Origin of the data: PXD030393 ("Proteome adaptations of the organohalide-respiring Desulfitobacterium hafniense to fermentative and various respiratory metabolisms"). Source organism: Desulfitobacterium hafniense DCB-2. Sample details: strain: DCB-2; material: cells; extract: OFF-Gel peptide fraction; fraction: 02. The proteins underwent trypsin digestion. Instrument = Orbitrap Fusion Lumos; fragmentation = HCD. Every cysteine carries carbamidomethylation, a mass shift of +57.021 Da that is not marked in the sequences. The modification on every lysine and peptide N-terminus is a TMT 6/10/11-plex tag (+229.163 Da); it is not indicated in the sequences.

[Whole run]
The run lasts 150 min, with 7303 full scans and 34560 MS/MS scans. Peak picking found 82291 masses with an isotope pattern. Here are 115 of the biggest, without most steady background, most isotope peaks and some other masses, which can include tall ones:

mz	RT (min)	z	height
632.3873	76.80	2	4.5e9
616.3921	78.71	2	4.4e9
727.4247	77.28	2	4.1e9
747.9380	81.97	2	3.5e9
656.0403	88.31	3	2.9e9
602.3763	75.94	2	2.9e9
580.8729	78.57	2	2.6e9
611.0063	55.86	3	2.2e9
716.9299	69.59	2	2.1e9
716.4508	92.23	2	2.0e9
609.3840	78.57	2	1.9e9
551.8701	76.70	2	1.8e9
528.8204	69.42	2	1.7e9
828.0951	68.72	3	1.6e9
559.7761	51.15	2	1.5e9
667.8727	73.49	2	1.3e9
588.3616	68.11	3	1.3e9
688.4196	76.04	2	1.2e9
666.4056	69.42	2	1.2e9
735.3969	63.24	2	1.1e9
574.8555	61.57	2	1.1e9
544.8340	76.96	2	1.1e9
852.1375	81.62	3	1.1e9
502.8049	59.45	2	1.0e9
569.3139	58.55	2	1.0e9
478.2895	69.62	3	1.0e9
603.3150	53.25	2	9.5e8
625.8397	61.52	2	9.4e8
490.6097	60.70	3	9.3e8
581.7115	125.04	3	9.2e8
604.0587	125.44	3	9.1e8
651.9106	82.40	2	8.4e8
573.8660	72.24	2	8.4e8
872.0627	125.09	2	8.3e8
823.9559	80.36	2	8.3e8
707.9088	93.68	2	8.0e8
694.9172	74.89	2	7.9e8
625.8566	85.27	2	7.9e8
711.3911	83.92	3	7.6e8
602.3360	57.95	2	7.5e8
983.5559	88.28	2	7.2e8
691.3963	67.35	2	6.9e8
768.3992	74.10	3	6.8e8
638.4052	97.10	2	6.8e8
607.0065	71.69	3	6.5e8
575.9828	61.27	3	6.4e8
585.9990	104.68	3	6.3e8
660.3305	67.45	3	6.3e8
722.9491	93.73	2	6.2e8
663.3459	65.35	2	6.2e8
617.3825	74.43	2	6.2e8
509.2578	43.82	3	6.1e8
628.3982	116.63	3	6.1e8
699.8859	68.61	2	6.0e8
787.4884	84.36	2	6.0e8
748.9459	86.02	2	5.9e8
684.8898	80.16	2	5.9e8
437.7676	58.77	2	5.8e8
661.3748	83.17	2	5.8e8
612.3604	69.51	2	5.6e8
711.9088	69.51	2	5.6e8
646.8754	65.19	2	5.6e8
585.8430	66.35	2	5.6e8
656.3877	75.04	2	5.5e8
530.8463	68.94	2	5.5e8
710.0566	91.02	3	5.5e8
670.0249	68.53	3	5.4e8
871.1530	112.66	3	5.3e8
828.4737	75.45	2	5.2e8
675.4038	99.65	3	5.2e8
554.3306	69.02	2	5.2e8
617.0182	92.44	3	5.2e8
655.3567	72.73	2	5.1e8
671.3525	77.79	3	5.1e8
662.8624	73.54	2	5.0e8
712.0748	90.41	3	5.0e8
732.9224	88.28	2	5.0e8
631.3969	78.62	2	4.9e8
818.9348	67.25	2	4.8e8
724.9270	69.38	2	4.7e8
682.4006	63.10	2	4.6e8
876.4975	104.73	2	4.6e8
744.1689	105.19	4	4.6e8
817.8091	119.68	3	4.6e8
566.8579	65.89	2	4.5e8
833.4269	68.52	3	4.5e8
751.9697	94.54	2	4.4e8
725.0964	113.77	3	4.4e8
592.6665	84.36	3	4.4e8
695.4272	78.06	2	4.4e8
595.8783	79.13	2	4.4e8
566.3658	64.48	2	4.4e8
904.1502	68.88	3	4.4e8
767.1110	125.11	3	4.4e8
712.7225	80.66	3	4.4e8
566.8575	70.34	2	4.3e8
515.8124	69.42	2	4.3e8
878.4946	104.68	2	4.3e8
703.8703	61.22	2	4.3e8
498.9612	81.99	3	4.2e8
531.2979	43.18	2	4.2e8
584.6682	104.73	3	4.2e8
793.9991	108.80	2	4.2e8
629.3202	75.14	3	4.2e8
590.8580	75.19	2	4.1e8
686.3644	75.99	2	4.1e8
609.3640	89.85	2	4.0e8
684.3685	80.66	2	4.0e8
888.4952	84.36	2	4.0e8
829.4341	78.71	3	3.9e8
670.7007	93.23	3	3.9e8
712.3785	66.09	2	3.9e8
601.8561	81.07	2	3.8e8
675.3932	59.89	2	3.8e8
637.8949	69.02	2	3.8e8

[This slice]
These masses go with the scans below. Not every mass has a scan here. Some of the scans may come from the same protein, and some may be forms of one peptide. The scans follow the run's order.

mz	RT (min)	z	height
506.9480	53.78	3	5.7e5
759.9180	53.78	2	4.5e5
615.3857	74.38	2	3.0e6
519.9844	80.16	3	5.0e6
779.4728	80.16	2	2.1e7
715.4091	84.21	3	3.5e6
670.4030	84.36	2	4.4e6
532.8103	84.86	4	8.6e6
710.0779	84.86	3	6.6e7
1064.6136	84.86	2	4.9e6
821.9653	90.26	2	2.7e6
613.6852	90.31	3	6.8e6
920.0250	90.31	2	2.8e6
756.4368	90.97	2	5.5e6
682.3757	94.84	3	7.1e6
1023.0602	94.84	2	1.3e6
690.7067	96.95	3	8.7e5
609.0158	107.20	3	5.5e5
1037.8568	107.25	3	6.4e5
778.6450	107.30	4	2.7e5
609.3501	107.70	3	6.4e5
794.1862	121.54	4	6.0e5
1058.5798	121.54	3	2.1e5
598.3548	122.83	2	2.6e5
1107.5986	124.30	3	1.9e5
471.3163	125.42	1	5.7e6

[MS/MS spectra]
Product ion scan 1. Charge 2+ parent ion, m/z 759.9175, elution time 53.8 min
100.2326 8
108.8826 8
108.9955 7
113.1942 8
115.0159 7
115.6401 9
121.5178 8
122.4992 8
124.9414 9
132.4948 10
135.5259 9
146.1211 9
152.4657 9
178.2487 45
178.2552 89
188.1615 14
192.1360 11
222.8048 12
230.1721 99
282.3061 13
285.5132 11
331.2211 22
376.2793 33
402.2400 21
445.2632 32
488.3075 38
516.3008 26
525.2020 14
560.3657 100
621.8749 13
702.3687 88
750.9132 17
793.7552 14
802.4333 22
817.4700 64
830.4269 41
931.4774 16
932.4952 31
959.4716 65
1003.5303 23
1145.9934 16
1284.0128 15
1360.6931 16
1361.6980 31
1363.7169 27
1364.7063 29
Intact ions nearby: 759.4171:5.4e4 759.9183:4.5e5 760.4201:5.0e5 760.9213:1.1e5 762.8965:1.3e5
Best candidate: TNAADGAEPSK (prob. 99%)
Protein: Prokaryotic membrane lipoprotein lipid attachment site profile (Dhaf_3206, B8G1H3)
Annotated peaks:
230.1721 → intact tag
331.2211 → b1
376.2793 → y1
445.2632 → b2
488.3075 → a3
516.3008 → b3
560.3657 → y3
702.3687 → b5
750.9132 → prec-H2O(2+)
802.4333 → a7
817.4700 → y6
830.4269 → b7
931.4774 → a8
932.4952 → y7
959.4716 → b8
1003.5303 → y8

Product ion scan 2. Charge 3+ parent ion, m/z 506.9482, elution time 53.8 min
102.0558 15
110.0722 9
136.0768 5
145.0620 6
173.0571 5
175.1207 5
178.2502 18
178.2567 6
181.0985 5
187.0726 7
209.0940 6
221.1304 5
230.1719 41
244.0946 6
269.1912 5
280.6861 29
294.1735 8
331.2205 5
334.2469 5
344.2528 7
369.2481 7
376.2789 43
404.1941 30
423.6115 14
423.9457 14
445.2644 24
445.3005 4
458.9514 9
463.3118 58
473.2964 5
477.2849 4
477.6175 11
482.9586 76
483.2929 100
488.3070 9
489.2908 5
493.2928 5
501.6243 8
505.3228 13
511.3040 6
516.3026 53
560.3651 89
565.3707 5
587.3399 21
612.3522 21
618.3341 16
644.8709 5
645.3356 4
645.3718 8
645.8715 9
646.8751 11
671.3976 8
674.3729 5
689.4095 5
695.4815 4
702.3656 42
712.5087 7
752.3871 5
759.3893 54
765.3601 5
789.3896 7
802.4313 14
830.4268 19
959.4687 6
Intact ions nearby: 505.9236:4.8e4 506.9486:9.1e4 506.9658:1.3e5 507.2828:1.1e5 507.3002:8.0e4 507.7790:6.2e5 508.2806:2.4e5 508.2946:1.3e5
Same neutral mass as scan 1, in a different charge state and at about the same time. Recurring here: that scan's b1, b2, b3, b5, b7, b8, y1 and y3.
Best candidate: TNAADGAEPSK (prob. 99%)
Protein: Prokaryotic membrane lipoprotein lipid attachment site profile (Dhaf_3206, B8G1H3)
Annotated peaks:
102.0558 → imm E
145.0620 → int DG-CO
173.0571 → int DG
187.0726 → int AD
230.1719 → intact tag
244.0946 → int ADG
280.6861 → y3(2+)
331.2205 → b1
376.2789 → y1
445.2644 → b2
445.3005 → y2-H2O
463.3118 → y2
488.3070 → a3
516.3026 → b3
560.3651 → y3
587.3399 → b4
671.3976 → y4-H2O
674.3729 → a5
689.4095 → y4
702.3656 → b5
759.3893 → b6
802.4313 → a7
830.4268 → b7
959.4687 → b8

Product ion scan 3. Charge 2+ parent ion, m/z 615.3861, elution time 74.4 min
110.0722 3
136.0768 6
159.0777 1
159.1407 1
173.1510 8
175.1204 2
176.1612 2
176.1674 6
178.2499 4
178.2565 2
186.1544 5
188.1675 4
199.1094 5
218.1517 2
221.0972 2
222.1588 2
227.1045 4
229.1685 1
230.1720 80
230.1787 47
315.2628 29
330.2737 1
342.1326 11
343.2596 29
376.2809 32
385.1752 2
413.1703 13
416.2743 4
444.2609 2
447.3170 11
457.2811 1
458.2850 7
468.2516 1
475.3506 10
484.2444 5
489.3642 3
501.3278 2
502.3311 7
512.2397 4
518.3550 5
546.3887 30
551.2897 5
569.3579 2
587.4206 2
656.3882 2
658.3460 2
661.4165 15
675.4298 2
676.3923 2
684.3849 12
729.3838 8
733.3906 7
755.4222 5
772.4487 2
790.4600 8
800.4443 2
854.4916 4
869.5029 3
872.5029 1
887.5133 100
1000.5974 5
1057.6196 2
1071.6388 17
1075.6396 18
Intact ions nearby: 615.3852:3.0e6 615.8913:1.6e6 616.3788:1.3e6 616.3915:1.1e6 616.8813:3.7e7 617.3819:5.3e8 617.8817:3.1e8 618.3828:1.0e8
Best candidate: IPEDAVK (prob. 99%)
Protein: Adenylosuccinate lyase (Dhaf_1473, B8FP00)
Annotated peaks:
199.1094 → int PE-CO
227.1045 → int PE
230.1720 → intact tag
315.2628 → a1
342.1326 → int PED
343.2596 → b1
376.2809 → y1
413.1703 → int PEDA
444.2609 → y6(2+)
475.3506 → y2
512.2397 → int PEDAV
546.3887 → y3
569.3579 → b3
656.3882 → a4
661.4165 → y4
684.3849 → b4
755.4222 → b5
772.4487 → y5-H2O
790.4600 → y5
854.4916 → b6
869.5029 → y6-H2O
887.5133 → y6

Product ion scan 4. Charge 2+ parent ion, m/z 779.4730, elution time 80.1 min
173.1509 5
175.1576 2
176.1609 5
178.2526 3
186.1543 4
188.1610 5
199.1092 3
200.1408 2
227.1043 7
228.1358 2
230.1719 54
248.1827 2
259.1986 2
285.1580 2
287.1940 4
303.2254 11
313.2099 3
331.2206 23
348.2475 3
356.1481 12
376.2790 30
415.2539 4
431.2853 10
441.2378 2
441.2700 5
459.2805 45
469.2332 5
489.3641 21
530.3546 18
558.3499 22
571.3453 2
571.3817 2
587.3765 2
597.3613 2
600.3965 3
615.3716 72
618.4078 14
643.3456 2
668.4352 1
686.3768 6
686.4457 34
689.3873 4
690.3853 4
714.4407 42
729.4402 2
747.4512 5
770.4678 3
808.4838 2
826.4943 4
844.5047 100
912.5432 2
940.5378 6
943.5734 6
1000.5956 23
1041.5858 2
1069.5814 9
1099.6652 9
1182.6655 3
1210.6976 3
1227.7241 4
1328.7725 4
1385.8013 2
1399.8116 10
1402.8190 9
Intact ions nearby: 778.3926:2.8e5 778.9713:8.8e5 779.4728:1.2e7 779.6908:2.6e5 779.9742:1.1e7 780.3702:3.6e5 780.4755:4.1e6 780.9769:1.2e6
Best candidate: TQVGVPEELK (prob. 99%)
Protein: Metal-binding protein (Dhaf_4575, B8FWS8)
Annotated peaks:
199.1092 → int PE-CO
200.1408 → int QV-CO
227.1043 → int PE
228.1358 → int QV
230.1719 → intact tag
285.1580 → int QVG
303.2254 → a1
331.2206 → b1
356.1481 → int PEE
376.2790 → y1
431.2853 → a2
441.2700 → b2-H2O
459.2805 → b2
469.2332 → int PEEL
489.3641 → y2
530.3546 → a3
558.3499 → b3
587.3765 → a4
597.3613 → b4-H2O
600.3965 → y3-H2O
615.3716 → b4
618.4078 → y3
686.4457 → a5
714.4407 → b5
729.4402 → y4-H2O
747.4512 → y4
770.4678 → prec-H2O(2+)
826.4943 → y5-H2O
844.5047 → y5
912.5432 → a7
940.5378 → b7
943.5734 → y6
1000.5956 → y7
1041.5858 → a8
1069.5814 → b8
1099.6652 → y8
1182.6655 → b9
1210.6976 → y9-NH3
1227.7241 → y9

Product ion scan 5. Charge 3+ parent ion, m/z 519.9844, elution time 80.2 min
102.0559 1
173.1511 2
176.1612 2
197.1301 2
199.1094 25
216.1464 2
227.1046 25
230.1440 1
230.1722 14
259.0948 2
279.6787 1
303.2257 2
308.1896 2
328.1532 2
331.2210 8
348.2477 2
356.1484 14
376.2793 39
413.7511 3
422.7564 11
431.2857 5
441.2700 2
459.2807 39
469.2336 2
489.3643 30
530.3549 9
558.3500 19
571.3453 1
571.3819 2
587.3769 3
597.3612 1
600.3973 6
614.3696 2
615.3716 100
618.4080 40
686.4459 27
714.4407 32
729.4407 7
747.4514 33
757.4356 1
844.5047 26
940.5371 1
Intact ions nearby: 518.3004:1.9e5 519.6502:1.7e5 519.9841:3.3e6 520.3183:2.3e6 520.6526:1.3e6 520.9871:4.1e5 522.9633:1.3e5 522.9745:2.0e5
The same neutral mass as scan 4, at another charge and at about the same time. The peaks in common include that scan's b4, b5, b7, y1, y2, y3, y4 and y5.
Best candidate: TQVGVPEELK (prob. 99%)
Protein: Metal-binding protein (Dhaf_4575, B8FWS8)
Annotated peaks:
102.0559 → imm E
197.1301 → int VP
199.1094 → int PE-CO
227.1046 → int PE
230.1722 → intact tag
259.0948 → int EE
303.2257 → a1
331.2210 → b1
356.1484 → int PEE
376.2793 → y1
413.7511 → y5-H2O(2+)
422.7564 → y5(2+)
431.2857 → a2
441.2700 → b2-H2O
459.2807 → b2
469.2336 → int PEEL
489.3643 → y2
530.3549 → a3
558.3500 → b3
587.3769 → a4
597.3612 → b4-H2O
600.3973 → y3-H2O
614.3696 → y9(2+)
615.3716 → b4
618.4080 → y3
686.4459 → a5
714.4407 → b5
729.4407 → y4-H2O
747.4514 → y4
844.5047 → y5
940.5371 → b7

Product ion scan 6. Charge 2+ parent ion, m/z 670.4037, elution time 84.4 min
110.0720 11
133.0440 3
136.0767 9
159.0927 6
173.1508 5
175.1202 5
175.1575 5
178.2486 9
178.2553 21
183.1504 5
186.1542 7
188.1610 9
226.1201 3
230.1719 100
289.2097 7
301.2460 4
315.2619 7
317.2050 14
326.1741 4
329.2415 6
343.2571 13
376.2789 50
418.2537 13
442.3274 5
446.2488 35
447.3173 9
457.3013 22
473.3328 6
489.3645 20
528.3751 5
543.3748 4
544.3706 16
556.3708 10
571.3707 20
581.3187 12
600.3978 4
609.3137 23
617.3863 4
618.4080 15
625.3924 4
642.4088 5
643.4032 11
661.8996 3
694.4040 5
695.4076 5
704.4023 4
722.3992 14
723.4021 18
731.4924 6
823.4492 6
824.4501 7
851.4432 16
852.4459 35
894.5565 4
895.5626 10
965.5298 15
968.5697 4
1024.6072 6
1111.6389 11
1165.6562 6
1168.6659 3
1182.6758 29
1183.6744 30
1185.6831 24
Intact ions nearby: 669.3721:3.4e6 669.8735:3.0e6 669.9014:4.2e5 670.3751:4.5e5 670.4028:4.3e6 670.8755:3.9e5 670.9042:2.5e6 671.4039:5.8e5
Best candidate: SEYLELK (prob. 99%)
Protein: Acetaldehyde dehydrogenase (Dhaf_1244, B8G186)
Annotated peaks:
136.0767 → imm Y
230.1719 → intact tag
289.2097 → a1
317.2050 → b1
376.2789 → y1
418.2537 → a2
446.2488 → b2
489.3645 → y2
581.3187 → a3
600.3978 → y3-H2O
609.3137 → b3
618.4080 → y3
694.4040 → a4
722.3992 → b4
731.4924 → y4
823.4492 → a5
851.4432 → b5
894.5565 → y5

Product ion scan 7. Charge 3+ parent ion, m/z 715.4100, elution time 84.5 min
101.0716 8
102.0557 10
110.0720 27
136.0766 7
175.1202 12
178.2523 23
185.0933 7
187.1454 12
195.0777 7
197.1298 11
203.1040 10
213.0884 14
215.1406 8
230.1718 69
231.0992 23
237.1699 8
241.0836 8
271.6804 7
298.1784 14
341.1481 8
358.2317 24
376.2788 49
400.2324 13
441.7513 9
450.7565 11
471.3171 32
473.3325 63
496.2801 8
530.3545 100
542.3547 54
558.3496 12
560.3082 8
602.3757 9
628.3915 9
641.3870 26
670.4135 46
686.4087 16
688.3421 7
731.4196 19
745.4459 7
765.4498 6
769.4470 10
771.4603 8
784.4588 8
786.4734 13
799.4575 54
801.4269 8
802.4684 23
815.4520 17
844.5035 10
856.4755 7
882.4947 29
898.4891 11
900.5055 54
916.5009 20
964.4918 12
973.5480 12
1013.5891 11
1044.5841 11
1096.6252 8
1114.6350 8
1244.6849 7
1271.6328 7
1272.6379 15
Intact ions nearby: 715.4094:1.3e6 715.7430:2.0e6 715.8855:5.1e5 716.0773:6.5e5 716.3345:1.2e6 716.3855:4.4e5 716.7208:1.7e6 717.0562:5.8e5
Best candidate: unassigned

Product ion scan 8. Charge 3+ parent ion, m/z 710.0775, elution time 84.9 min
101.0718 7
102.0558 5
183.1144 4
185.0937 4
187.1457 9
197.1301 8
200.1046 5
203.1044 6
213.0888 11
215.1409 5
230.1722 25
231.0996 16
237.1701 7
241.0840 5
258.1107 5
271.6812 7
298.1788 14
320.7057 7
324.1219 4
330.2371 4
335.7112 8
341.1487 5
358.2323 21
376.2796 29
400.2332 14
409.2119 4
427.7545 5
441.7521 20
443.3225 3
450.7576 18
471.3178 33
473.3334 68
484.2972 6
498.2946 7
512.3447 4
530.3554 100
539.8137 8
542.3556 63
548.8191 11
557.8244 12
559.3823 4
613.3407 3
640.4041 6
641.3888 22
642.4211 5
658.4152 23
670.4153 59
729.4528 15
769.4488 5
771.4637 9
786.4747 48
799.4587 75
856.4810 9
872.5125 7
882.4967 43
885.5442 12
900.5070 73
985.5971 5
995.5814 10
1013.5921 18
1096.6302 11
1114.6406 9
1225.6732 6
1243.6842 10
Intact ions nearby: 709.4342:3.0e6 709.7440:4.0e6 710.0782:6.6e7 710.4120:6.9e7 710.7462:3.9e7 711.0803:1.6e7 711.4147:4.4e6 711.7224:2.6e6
Best candidate: QLAQETITEVGAQGPK (prob. 99%)
Protein: GatB/YqeY domain-containing protein (Dhaf_4291, B8FUM6)
Annotated peaks:
101.0718 → imm Q
102.0558 → imm E
187.1457 → int TI-CO
197.1301 → int TI-H2O
200.1046 → int AQ
203.1044 → int ET-CO
213.0888 → int ET-H2O
215.1409 → int TI
230.1722 → intact tag
231.0996 → int ET
237.1701 → y2(2+)
258.1107 → int QE
330.2371 → a1
358.2323 → b1
376.2796 → y1
443.3225 → a2
471.3178 → b2
473.3334 → y2
512.3447 → y3-H2O
530.3554 → y3
542.3556 → b3
640.4041 → y4-H2O
641.3888 → y4-NH3
642.4211 → a4
658.4152 → y4
670.4153 → b4
729.4528 → y5
769.4488 → y6-NH3
771.4637 → a5
786.4747 → y6
799.4587 → b5
872.5125 → a6
882.4967 → b6-H2O
885.5442 → y7
900.5070 → b6
985.5971 → a7
995.5814 → b7-H2O
1013.5921 → b7
1096.6302 → b8-H2O
1114.6406 → b8
1225.6732 → b9-H2O
1243.6842 → b9

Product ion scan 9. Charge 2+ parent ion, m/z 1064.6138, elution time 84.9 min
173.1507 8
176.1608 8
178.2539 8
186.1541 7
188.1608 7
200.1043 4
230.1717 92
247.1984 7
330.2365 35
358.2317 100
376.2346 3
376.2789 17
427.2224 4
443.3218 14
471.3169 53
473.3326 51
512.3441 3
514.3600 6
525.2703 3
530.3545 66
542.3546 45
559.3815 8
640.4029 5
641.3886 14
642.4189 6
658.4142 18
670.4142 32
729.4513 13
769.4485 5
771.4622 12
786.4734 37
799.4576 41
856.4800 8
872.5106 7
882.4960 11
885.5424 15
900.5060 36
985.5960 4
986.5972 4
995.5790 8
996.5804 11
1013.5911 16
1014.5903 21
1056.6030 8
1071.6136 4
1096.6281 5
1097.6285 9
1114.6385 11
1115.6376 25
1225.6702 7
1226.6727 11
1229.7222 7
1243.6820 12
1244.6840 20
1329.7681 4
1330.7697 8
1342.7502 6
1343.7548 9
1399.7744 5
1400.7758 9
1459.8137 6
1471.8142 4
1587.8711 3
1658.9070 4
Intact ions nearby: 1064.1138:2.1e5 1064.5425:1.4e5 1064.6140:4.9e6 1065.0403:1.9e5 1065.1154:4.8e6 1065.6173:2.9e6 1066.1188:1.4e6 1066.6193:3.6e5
Same neutral mass as scan 8, at another charge and at about the same time. Recurring here: that scan's b9, y1, y2, y3, y4, y5, y6 and y7.
Best candidate: QLAQETITEVGAQGPK (prob. 99%)
Protein: GatB/YqeY domain-containing protein (Dhaf_4291, B8FUM6)
Annotated peaks:
200.1043 → int AQ
230.1717 → intact tag
330.2365 → a1
358.2317 → b1
376.2789 → y1
443.3218 → a2
471.3169 → b2
473.3326 → y2
512.3441 → y3-H2O
514.3600 → a3
530.3545 → y3
542.3546 → b3
640.4029 → y4-H2O
641.3886 → y4-NH3
642.4189 → a4
658.4142 → y4
670.4142 → b4
729.4513 → y5
769.4485 → y6-NH3
771.4622 → a5
786.4734 → y6
799.4576 → b5
872.5106 → a6
882.4960 → b6-H2O
885.5424 → y7
900.5060 → b6
985.5960 → a7
986.5972 → a7 M+1
995.5790 → b7-H2O
996.5804 → y8-H2O
1013.5911 → b7
1014.5903 → y8
1096.6281 → b8-H2O
1097.6285 → y9-H2O
1114.6385 → b8
1115.6376 → y9
1225.6702 → b9-H2O
1243.6820 → b9
1329.7681 → y11
1342.7502 → b10
1343.7548 → b10 M+1
1399.7744 → b11
1400.7758 → b11 M+1

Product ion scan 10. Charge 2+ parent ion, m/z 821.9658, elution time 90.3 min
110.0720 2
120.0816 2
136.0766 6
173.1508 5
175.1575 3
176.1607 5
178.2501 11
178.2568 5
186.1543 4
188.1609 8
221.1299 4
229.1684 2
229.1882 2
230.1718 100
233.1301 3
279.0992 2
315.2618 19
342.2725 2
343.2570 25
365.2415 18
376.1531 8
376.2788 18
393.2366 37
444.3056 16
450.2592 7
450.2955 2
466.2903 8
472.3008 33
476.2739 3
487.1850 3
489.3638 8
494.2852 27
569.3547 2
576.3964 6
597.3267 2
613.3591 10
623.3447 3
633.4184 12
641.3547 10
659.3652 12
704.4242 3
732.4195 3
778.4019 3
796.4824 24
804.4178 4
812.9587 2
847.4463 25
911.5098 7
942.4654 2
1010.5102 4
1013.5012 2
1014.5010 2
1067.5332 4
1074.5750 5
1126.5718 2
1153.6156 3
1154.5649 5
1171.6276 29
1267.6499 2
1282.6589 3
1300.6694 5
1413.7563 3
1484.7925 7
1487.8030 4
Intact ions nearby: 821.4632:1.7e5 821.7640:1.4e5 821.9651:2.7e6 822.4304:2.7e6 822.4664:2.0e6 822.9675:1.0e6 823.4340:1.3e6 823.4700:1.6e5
Best candidate: LEPYDYGSLK (prob. 99%)
Protein: YdjG (Dhaf_3076, B8G038)
Annotated peaks:
136.0766 → imm Y
230.1718 → intact tag
279.0992 → int YD
315.2618 → a1
343.2570 → b1
376.1531 → int PYD
376.2788 → y1
444.3056 → a2
472.3008 → b2
489.3638 → y2
569.3547 → b3
576.3964 → y3
633.4184 → y4
704.4242 → a4
732.4195 → b4
796.4824 → y5
812.9587 → prec-H2O(2+)
847.4463 → b5
911.5098 → y6
1010.5102 → b6
1067.5332 → b7
1074.5750 → y7
1126.5718 → a8
1153.6156 → y8-H2O
1154.5649 → b8
1171.6276 → y8
1267.6499 → b9
1282.6589 → y9-H2O
1300.6694 → y9

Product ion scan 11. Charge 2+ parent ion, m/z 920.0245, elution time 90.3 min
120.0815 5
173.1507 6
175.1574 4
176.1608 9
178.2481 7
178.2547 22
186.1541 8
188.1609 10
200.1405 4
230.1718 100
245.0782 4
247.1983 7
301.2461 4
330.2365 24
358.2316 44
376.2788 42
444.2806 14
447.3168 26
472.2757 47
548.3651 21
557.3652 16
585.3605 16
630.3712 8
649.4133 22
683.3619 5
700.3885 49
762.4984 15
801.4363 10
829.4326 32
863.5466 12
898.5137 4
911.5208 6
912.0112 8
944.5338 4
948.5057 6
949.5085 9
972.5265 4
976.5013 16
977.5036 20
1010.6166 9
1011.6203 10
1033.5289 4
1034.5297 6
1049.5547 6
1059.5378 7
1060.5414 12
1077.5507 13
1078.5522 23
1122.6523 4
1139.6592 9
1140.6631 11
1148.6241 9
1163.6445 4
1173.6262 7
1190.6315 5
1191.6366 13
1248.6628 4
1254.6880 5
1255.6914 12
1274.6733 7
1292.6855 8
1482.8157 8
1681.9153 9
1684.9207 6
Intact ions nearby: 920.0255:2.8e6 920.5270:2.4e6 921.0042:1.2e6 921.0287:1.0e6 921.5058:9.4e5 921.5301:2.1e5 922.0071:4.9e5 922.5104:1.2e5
Best candidate: QNIDEFTLTTAK (prob. 99%)
Protein: Acetaldehyde dehydrogenase (Dhaf_1244, B8G186)
Annotated peaks:
120.0815 → imm F
230.1718 → intact tag
245.0782 → int DE
330.2365 → a1
358.2316 → b1
376.2788 → y1
444.2806 → a2
447.3168 → y2
472.2757 → b2
548.3651 → y3
557.3652 → a3
585.3605 → b3
649.4133 → y4
683.3619 → b4-NH3
700.3885 → b4
762.4984 → y5
801.4363 → a5
829.4326 → b5
863.5466 → y6
948.5057 → a6
976.5013 → b6
1010.6166 → y7
1011.6203 → y7 M+1
1049.5547 → a7
1059.5378 → b7-H2O
1077.5507 → b7
1139.6592 → y8
1140.6631 → y8 M+1
1190.6315 → b8
1254.6880 → y9

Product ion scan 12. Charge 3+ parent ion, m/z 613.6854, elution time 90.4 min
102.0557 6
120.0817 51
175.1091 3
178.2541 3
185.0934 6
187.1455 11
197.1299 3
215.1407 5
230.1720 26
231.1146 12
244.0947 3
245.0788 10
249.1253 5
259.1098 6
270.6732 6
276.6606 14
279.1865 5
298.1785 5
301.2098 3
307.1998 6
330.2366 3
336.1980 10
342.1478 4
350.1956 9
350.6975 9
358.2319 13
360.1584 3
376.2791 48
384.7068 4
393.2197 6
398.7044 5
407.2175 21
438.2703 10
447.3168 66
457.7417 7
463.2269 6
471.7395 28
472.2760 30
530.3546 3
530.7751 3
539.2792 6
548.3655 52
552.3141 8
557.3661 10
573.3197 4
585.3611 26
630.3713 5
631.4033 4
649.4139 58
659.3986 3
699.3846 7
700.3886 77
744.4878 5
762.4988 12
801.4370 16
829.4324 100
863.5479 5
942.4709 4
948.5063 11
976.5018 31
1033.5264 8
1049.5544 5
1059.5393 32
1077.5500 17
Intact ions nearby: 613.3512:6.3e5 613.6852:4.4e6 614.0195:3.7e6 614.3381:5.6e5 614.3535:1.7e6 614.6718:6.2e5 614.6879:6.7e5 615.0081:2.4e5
Same neutral mass as scan 11, at another charge and at about the same time. Shared peaks include scan 11's b6, b7, y1, y2, y3, y4, y5 and y6.
Best candidate: QNIDEFTLTTAK (prob. 99%)
Protein: Acetaldehyde dehydrogenase (Dhaf_1244, B8G186)
Annotated peaks:
102.0557 → imm E
120.0817 → imm F
187.1455 → int TL-CO
197.1299 → int TL-H2O
215.1407 → int TL
230.1720 → intact tag
231.1146 → int FT-H2O
245.0788 → int DE
249.1253 → int FT
330.2366 → a1
358.2319 → b1
376.2791 → y1
447.3168 → y2
472.2760 → b2
530.3546 → y3-H2O
548.3655 → y3
557.3661 → a3
585.3611 → b3
631.4033 → y4-H2O
649.4139 → y4
700.3886 → b4
744.4878 → y5-H2O
762.4988 → y5
801.4370 → a5
829.4324 → b5
863.5479 → y6
948.5063 → a6
976.5018 → b6
1049.5544 → a7
1059.5393 → b7-H2O
1077.5500 → b7

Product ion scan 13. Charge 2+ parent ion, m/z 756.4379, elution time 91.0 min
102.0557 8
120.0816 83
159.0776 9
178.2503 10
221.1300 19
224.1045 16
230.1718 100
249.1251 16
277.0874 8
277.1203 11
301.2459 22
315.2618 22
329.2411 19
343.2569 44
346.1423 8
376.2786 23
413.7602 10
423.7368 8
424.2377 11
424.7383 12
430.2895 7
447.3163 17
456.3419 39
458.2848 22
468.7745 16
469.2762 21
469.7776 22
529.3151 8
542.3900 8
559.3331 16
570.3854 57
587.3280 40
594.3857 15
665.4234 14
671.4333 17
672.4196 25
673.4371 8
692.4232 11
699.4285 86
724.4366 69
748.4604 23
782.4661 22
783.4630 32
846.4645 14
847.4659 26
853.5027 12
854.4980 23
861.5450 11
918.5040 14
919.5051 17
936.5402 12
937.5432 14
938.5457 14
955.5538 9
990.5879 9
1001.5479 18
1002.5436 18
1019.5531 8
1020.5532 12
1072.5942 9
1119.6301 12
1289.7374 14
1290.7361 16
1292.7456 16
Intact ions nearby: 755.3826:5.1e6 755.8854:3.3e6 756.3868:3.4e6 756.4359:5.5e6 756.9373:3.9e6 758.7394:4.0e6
Best candidate: VEEIM[+15.9949]AFAK (prob. 90%)
Protein: Metal-binding protein (Dhaf_4575, B8FWS8)
Annotated peaks:
102.0557 → imm E
120.0816 → imm F
230.1718 → intact tag
301.2459 → a1
329.2411 → b1
376.2786 → y1
430.2895 → a2
447.3163 → y2
458.2848 → b2
559.3331 → a3
587.3280 → b3
594.3857 → y3
665.4234 → y4
724.4366 → prec-CH4SO(2+)
748.4604 → y5-CH4SO
861.5450 → y6-CH4SO
990.5879 → y7-CH4SO
1072.5942 → b8-CH4SO
1119.6301 → y8-CH4SO

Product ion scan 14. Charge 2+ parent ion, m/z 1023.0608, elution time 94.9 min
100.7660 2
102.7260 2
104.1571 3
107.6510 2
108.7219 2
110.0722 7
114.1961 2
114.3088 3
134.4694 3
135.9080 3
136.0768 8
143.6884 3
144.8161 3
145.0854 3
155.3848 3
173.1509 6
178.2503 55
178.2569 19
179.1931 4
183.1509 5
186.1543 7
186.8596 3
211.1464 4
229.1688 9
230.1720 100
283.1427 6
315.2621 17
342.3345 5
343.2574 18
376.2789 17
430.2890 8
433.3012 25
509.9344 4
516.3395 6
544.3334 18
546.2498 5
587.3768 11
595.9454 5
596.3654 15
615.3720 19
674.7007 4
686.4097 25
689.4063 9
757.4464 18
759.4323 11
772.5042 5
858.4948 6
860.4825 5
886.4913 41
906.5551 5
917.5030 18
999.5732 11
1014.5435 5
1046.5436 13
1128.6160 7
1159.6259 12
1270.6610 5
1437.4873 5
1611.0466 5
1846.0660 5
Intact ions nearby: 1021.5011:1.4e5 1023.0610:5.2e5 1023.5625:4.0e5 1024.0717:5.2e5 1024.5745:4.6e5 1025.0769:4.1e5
Best candidate: LSNAAAEIEGTYYGK (prob. 99%)
Protein: Metal-binding protein (Dhaf_4575, B8FWS8)
Annotated peaks:
136.0768 → imm Y
230.1720 → intact tag
315.2621 → a1
343.2574 → b1
376.2789 → y1
430.2890 → b2
433.3012 → y2
516.3395 → a3
544.3334 → b3
587.3768 → a4
596.3654 → y3
615.3720 → b4
686.4097 → b5
757.4464 → b6
759.4323 → y4
858.4948 → a7
860.4825 → y5
886.4913 → b7
917.5030 → y6
999.5732 → b8
1014.5435 → prec-NH3(2+)
1046.5436 → y7
1128.6160 → b9
1159.6259 → y8
1270.6610 → y9-H2O

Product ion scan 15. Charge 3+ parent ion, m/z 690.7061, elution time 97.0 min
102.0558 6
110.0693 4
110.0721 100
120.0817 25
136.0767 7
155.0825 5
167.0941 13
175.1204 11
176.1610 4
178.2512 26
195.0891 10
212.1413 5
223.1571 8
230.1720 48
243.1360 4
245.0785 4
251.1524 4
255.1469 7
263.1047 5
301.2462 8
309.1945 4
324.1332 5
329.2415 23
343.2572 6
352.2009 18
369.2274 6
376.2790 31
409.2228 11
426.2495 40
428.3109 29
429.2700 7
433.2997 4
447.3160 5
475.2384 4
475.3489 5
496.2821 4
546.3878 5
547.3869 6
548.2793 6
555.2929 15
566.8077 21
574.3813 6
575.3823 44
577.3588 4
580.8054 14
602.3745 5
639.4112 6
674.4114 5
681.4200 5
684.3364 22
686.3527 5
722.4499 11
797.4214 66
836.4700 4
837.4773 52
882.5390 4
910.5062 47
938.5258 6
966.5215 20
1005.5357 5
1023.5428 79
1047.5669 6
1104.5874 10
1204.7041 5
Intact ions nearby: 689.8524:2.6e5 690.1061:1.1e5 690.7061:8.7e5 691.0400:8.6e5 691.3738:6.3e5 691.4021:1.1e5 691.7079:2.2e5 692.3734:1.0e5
Best candidate: VVFFDEGHIIEEGPPR (prob. 99%)
Protein: Ectoine/hydroxyectoine ABC transporter, ATP-binding protein (Dhaf_0749, B8FW27)
Annotated peaks:
102.0558 → imm E
110.0721 → imm H
120.0817 → imm F
155.0825 → int GP
167.0941 → int GH-CO
175.1204 → y1
195.0891 → int GH
223.1571 → int HI-CO
230.1720 → intact tag
243.1360 → int IE
245.0785 → int DE
251.1524 → int HI
255.1469 → y2-NH3
263.1047 → int FD
301.2462 → a1
324.1332 → int EGH
329.2415 → b1
352.2009 → y3-NH3
369.2274 → y3
409.2228 → y4-NH3
426.2495 → y4
428.3109 → b2
547.3869 → a3
555.2929 → y5
575.3823 → b3
580.8054 → b8(2+)
684.3364 → y6
722.4499 → b4
797.4214 → y7
837.4773 → b5
910.5062 → y8
938.5258 → a6
966.5215 → b6
1005.5357 → b7-H2O
1023.5428 → b7
1047.5669 → y9
1104.5874 → y10

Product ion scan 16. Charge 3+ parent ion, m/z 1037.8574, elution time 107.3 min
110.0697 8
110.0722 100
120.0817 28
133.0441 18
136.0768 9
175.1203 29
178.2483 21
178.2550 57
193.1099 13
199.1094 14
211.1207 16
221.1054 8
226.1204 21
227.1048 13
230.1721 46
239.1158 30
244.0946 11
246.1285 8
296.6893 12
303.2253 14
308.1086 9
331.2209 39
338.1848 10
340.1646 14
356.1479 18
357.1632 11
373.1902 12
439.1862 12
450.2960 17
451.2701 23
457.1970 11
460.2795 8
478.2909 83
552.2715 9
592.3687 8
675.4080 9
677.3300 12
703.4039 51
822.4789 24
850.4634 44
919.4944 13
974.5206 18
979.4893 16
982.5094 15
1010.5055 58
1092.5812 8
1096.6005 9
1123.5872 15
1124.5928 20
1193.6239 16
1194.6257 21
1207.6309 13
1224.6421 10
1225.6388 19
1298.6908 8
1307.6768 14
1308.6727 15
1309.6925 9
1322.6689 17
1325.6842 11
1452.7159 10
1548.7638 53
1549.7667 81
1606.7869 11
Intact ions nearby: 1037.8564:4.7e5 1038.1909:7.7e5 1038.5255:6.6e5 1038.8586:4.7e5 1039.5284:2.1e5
Best candidate: TFPQFCLTTHTPEETIEGVNELYR (prob. 99%)
Protein: Metal-binding protein (Dhaf_4575, B8FWS8)
Annotated peaks:
110.0722 → imm H
120.0817 → imm F
133.0441 → imm C(cam)
136.0768 → imm Y
175.1203 → y1
199.1094 → int TP
211.1207 → int TH-CO
221.1054 → int TH-H2O
226.1204 → int PQ
227.1048 → int PE
230.1721 → intact tag
239.1158 → int TH
244.0946 → int NE
303.2253 → a1
308.1086 → int FC
331.2209 → b1
338.1848 → y2
340.1646 → int TTH
356.1479 → int PEE
373.1902 → int FPQ
450.2960 → a2
451.2701 → y3
457.1970 → int TPEE
460.2795 → b2-H2O
478.2909 → b2
675.4080 → a4
677.3300 → y5-NH3
703.4039 → b4
979.4893 → y8
982.5094 → a6
1010.5055 → b6
1092.5812 → y9
1123.5872 → b7
1124.5928 → b7 M+1
1193.6239 → y10
1194.6257 → y10 M+1
1224.6421 → b8
1307.6768 → b9-H2O
1308.6727 → b9-H2O M+1
1322.6689 → y11
1325.6842 → b9
1548.7638 → y13
1549.7667 → y13 M+1

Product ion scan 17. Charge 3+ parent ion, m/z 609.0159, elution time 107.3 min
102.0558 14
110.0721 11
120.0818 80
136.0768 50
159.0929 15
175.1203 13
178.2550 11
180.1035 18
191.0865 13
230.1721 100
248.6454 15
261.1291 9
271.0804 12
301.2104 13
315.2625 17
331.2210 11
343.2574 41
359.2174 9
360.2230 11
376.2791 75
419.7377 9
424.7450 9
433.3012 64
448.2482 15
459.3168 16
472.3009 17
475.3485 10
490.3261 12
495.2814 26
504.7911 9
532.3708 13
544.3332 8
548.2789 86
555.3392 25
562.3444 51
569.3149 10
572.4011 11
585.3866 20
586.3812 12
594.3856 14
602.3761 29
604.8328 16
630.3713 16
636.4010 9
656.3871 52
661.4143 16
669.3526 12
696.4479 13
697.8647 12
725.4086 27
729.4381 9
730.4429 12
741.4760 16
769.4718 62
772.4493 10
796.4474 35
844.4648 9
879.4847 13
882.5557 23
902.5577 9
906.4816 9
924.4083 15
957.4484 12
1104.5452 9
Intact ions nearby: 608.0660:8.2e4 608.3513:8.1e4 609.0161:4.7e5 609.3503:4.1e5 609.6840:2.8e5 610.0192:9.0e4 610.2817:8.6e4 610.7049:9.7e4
Best candidate: IPDTILM[+15.9949]AYEGK (prob. 99%)
Protein: Dipicolinic acid synthetase, B subunit (Dhaf_3661, B8FQZ1)
Annotated peaks:
102.0558 → imm E
136.0768 → imm Y
230.1721 → intact tag
315.2625 → a1
343.2574 → b1
376.2791 → y1
433.3012 → y2
544.3332 → y3-H2O
555.3392 → b3
562.3444 → y3
656.3871 → b4
725.4086 → y4
741.4760 → a5
769.4718 → b5
796.4474 → y5
879.4847 → y6-CH4SO
882.5557 → b6

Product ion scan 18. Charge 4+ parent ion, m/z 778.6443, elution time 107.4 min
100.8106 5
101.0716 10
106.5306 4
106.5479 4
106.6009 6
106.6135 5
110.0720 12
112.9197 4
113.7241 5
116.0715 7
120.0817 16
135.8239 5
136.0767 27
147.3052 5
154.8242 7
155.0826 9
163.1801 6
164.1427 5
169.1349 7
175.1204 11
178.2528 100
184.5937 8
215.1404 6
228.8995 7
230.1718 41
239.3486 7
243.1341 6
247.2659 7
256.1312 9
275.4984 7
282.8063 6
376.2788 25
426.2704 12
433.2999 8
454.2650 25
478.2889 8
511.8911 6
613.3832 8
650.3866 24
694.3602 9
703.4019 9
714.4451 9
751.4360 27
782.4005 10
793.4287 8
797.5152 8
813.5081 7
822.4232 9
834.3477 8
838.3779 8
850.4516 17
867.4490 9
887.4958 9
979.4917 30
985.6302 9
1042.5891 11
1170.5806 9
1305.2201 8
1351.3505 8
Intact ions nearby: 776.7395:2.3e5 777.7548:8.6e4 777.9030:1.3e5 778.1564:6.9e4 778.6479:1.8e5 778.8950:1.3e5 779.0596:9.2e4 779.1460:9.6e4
Same neutral mass as scan 16, at another charge and at about the same time. Recurring here: scan 16's b2, b4, y1 and y8.
Best candidate: TFPQFCLTTHTPEETIEGVNELYR (prob. 90%)
Protein: Metal-binding protein (Dhaf_4575, B8FWS8)
Annotated peaks:
101.0716 → imm Q
110.0720 → imm H
120.0817 → imm F
136.0767 → imm Y
175.1204 → y1
230.1718 → intact tag
478.2889 → b2
694.3602 → y5
703.4019 → b4
782.4005 → b11(2+)
793.4287 → y6
850.4516 → y7
979.4917 → y8

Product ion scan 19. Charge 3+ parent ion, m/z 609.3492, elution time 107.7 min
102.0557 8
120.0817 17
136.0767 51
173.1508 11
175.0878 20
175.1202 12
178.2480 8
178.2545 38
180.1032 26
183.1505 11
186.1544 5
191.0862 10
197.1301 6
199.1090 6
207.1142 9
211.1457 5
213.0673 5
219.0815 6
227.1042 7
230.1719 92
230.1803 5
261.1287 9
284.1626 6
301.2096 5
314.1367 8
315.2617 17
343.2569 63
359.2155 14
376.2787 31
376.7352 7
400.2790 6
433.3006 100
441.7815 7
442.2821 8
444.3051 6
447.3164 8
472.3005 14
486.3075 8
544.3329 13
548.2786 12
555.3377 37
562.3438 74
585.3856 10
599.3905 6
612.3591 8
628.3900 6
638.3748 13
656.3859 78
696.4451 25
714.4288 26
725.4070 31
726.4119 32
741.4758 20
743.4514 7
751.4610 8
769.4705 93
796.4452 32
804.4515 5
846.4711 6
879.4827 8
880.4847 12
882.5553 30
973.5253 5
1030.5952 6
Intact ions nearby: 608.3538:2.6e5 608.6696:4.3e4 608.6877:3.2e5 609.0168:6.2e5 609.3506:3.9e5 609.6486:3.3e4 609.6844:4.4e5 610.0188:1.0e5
Best candidate: IPDTILM[+15.9949]AYEGK at M+1 (prob. 99%)
Protein: Dipicolinic acid synthetase, B subunit (Dhaf_3661, B8FQZ1)
Annotated peaks:
102.0557 → imm E
136.0767 → imm Y
191.0862 → int M[+15.9949]A-CO
219.0815 → int M[+15.9949]A
230.1719 → intact tag
261.1287 → int LM[+15.9949]
314.1367 → int PDT
315.2617 → a1
343.2569 → b1
376.2787 → y1
433.3006 → y2
544.3329 → y3-H2O
555.3377 → b3
562.3438 → y3
628.3900 → a4
638.3748 → b4-H2O
656.3859 → b4
725.4070 → y4
726.4119 → y4 M+1
741.4758 → a5
751.4610 → b5-H2O
769.4705 → b5
796.4452 → y5
879.4827 → y6-CH4SO
880.4847 → y6-CH4SO M+1
882.5553 → b6

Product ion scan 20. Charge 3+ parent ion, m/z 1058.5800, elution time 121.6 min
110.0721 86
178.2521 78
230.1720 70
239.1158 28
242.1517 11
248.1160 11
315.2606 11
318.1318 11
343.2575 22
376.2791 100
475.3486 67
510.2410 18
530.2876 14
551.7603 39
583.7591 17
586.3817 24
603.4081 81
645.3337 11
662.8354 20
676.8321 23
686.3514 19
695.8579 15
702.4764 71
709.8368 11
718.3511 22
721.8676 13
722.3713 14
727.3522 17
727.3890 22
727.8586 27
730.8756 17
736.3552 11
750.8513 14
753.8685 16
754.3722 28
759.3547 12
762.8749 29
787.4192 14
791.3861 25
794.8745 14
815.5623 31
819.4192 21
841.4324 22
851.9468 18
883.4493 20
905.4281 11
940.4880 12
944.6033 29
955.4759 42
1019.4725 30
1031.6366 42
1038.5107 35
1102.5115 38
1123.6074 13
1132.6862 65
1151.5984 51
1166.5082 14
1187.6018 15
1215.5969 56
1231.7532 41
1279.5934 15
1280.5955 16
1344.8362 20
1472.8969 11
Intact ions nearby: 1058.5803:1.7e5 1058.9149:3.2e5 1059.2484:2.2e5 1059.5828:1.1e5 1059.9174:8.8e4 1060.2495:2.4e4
Best candidate: LGM[+15.9949]EDNNM[+15.9949]LHTALQLVTSEIVQVK (prob. 99%)
Protein: Transcriptional regulator, CarD family (Dhaf_3201, B8G1G8)
Annotated peaks:
110.0721 → imm H
230.1720 → intact tag
239.1158 → int HT
242.1517 → int LQ
315.2606 → a1
318.1318 → int TSE
343.2575 → b1
376.2791 → y1
475.3486 → y2
586.3817 → y3-NH3
603.4081 → y3
702.4764 → y4
727.3890 → b5-CH4SO
759.3547 → b11(2+)
791.3861 → b5
794.8745 → b12(2+)
815.5623 → y5
841.4324 → b6-CH4SO
905.4281 → b6
944.6033 → y6
955.4759 → b7-CH4SO
1019.4725 → b7
1031.6366 → y7
1102.5115 → b8-CH4SO
1132.6862 → y8
1166.5082 → b8
1215.5969 → b9-CH4SO
1231.7532 → y9
1279.5934 → b9
1280.5955 → b9 M+1
1344.8362 → y10
1472.8969 → y11

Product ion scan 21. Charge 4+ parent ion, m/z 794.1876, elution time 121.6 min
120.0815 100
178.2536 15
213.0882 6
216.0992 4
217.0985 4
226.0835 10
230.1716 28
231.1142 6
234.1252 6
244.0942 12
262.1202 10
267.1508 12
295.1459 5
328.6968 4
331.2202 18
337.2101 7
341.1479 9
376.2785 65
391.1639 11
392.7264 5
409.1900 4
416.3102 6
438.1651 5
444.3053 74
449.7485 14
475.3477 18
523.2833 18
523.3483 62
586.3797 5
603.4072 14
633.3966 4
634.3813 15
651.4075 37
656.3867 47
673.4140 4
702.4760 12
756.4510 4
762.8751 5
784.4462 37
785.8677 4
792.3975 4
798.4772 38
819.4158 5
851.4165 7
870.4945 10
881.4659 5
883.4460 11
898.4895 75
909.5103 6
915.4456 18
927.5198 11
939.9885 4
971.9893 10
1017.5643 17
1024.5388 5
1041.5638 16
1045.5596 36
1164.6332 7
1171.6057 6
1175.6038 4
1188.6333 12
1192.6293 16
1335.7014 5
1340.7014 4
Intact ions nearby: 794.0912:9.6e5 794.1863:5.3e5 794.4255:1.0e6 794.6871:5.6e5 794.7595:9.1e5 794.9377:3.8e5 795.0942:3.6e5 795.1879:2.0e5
Same neutral mass as scan 20, at another charge and at about the same time. Shared peaks include scan 20's y1, y2, y3 and y4.
Best candidate: LGM[+15.9949]EDNNM[+15.9949]LHTALQLVTSEIVQVK (prob. 90%)
Protein: Transcriptional regulator, CarD family (Dhaf_3201, B8G1G8)
Annotated peaks:
230.1716 → intact tag
376.2785 → y1
475.3477 → y2
586.3797 → y3-NH3
603.4072 → y3
702.4760 → y4
785.8677 → b12-H2O(2+)
851.4165 → b13(2+)
915.4456 → b14(2+)
971.9893 → b15(2+)
Apparently also in the isolation window: TLPDQNFFFNEFQFK, charge 3, m/z 794.09; its peaks: b2 444.3053, y2 523.3483, y3 651.4075, b4 656.3867, b5 784.4462, y4 798.4772, b6 898.4895, y5 927.5198, y6 1041.5638, b7 1045.5596, y7 1188.6333, b8 1192.6293, y8 1335.7014

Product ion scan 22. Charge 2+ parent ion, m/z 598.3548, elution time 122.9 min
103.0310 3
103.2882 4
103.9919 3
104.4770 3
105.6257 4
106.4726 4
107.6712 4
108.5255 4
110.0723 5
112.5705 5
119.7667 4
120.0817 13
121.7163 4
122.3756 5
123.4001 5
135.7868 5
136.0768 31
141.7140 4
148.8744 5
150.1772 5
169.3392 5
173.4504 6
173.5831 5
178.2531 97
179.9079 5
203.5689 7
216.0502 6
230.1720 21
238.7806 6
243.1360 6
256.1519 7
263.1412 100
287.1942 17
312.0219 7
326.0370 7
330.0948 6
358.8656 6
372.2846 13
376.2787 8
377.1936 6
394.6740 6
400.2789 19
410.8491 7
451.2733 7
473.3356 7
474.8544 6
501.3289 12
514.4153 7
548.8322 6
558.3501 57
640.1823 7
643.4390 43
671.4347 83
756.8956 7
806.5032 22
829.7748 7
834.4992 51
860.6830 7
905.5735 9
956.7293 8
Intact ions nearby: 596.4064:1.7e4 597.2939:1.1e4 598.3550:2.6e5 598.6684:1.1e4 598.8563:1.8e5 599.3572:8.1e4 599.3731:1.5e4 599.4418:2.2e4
Best candidate: GITGIYVPF (prob. 99%)
Protein: YdjG (Dhaf_3076, B8G038)
Annotated peaks:
120.0817 → imm F
136.0768 → imm Y
230.1720 → intact tag
263.1412 → y2
287.1942 → b1
372.2846 → a2
400.2789 → b2
473.3356 → a3
501.3289 → b3
558.3501 → b4
643.4390 → a5
671.4347 → b5
806.5032 → a6
834.4992 → b6

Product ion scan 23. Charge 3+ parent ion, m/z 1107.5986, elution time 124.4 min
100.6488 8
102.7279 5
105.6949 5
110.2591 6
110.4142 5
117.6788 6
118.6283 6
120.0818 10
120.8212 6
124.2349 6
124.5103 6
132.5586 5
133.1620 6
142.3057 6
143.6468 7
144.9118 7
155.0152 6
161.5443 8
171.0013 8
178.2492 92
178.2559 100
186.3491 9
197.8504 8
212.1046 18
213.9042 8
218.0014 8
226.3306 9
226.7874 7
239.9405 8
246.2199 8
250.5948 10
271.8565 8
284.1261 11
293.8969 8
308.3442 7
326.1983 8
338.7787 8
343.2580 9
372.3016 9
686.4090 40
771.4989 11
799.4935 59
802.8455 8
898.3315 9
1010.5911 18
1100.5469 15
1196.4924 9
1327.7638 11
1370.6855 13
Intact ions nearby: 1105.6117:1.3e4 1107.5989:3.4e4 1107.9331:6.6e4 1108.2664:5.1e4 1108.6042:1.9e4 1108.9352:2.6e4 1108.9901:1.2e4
Best candidate: unknown

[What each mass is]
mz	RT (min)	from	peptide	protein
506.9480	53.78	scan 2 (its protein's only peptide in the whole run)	TNAADGAEPSK	Prokaryotic membrane lipoprotein lipid attachment site profile (B8G1H3) (rests on one peptide)
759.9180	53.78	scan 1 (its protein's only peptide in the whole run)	TNAADGAEPSK	Prokaryotic membrane lipoprotein lipid attachment site profile (B8G1H3) (rests on one peptide)
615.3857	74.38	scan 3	IPEDAVK	Adenylosuccinate lyase (B8FP00)
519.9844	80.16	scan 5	TQVGVPEELK	Metal-binding protein (B8FWS8)
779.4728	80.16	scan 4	TQVGVPEELK	Metal-binding protein (B8FWS8)
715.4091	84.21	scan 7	unknown	-
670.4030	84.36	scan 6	SEYLELK	Dhaf_1244
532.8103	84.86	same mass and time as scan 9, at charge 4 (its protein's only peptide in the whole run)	QLAQETITEVGAQGPK	GatB/YqeY domain-containing protein (B8FUM6) (rests on one peptide)
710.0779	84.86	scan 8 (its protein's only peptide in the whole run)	QLAQETITEVGAQGPK	GatB/YqeY domain-containing protein (B8FUM6) (rests on one peptide)
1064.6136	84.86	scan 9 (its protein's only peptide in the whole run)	QLAQETITEVGAQGPK	GatB/YqeY domain-containing protein (B8FUM6) (rests on one peptide)
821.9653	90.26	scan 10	LEPYDYGSLK	YdjG (B8G038)
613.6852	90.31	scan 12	QNIDEFTLTTAK	Dhaf_1244
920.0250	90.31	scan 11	QNIDEFTLTTAK	Dhaf_1244
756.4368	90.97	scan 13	VEEIM[+15.9949]AFAK	Metal-binding protein (B8FWS8)
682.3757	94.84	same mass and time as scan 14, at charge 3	LSNAAAEIEGTYYGK	Metal-binding protein (B8FWS8)
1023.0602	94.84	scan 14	LSNAAAEIEGTYYGK	Metal-binding protein (B8FWS8)
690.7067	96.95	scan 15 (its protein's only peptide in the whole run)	VVFFDEGHIIEEGPPR	Ectoine/hydroxyectoine ABC transporter, ATP-binding protein (B8FW27) (rests on one peptide)
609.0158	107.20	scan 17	IPDTILM[+15.9949]AYEGK	Dipicolinic acid synthetase, B subunit (B8FQZ1)
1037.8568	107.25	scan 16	TFPQFCLTTHTPEETIEGVNELYR	Metal-binding protein (B8FWS8)
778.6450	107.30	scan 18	TFPQFCLTTHTPEETIEGVNELYR	Metal-binding protein (B8FWS8)
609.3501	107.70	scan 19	IPDTILM[+15.9949]AYEGK at M+1	Dipicolinic acid synthetase, B subunit (B8FQZ1)
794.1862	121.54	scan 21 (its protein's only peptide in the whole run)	LGM[+15.9949]EDNNM[+15.9949]LHTALQLVTSEIVQVK	Transcriptional regulator, CarD family (B8G1G8) (rests on one peptide)
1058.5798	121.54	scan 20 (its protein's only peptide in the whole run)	LGM[+15.9949]EDNNM[+15.9949]LHTALQLVTSEIVQVK	Transcriptional regulator, CarD family (B8G1G8) (rests on one peptide)
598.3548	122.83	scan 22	GITGIYVPF	YdjG (B8G038)
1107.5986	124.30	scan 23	unknown	-
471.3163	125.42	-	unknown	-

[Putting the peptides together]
- Scans 4, 5, 13, 14, 16 and 18: 4 peptides of Metal-binding protein (Dhaf_4575, B8FWS8). These scans cover residues 24-47, 55-69, 73-81 and 127-136 of its 218 residues.
- Scans 6, 11 and 12: 2 peptides of Acetaldehyde dehydrogenase (Dhaf_1244, B8G186). These scans cover residues 28-34 and 166-177 of its 297 residues.
- Scans 10 and 22: 2 peptides of YdjG (Dhaf_3076, B8G038). These scans cover residues 143-151 and 214-223 of its 353 residues.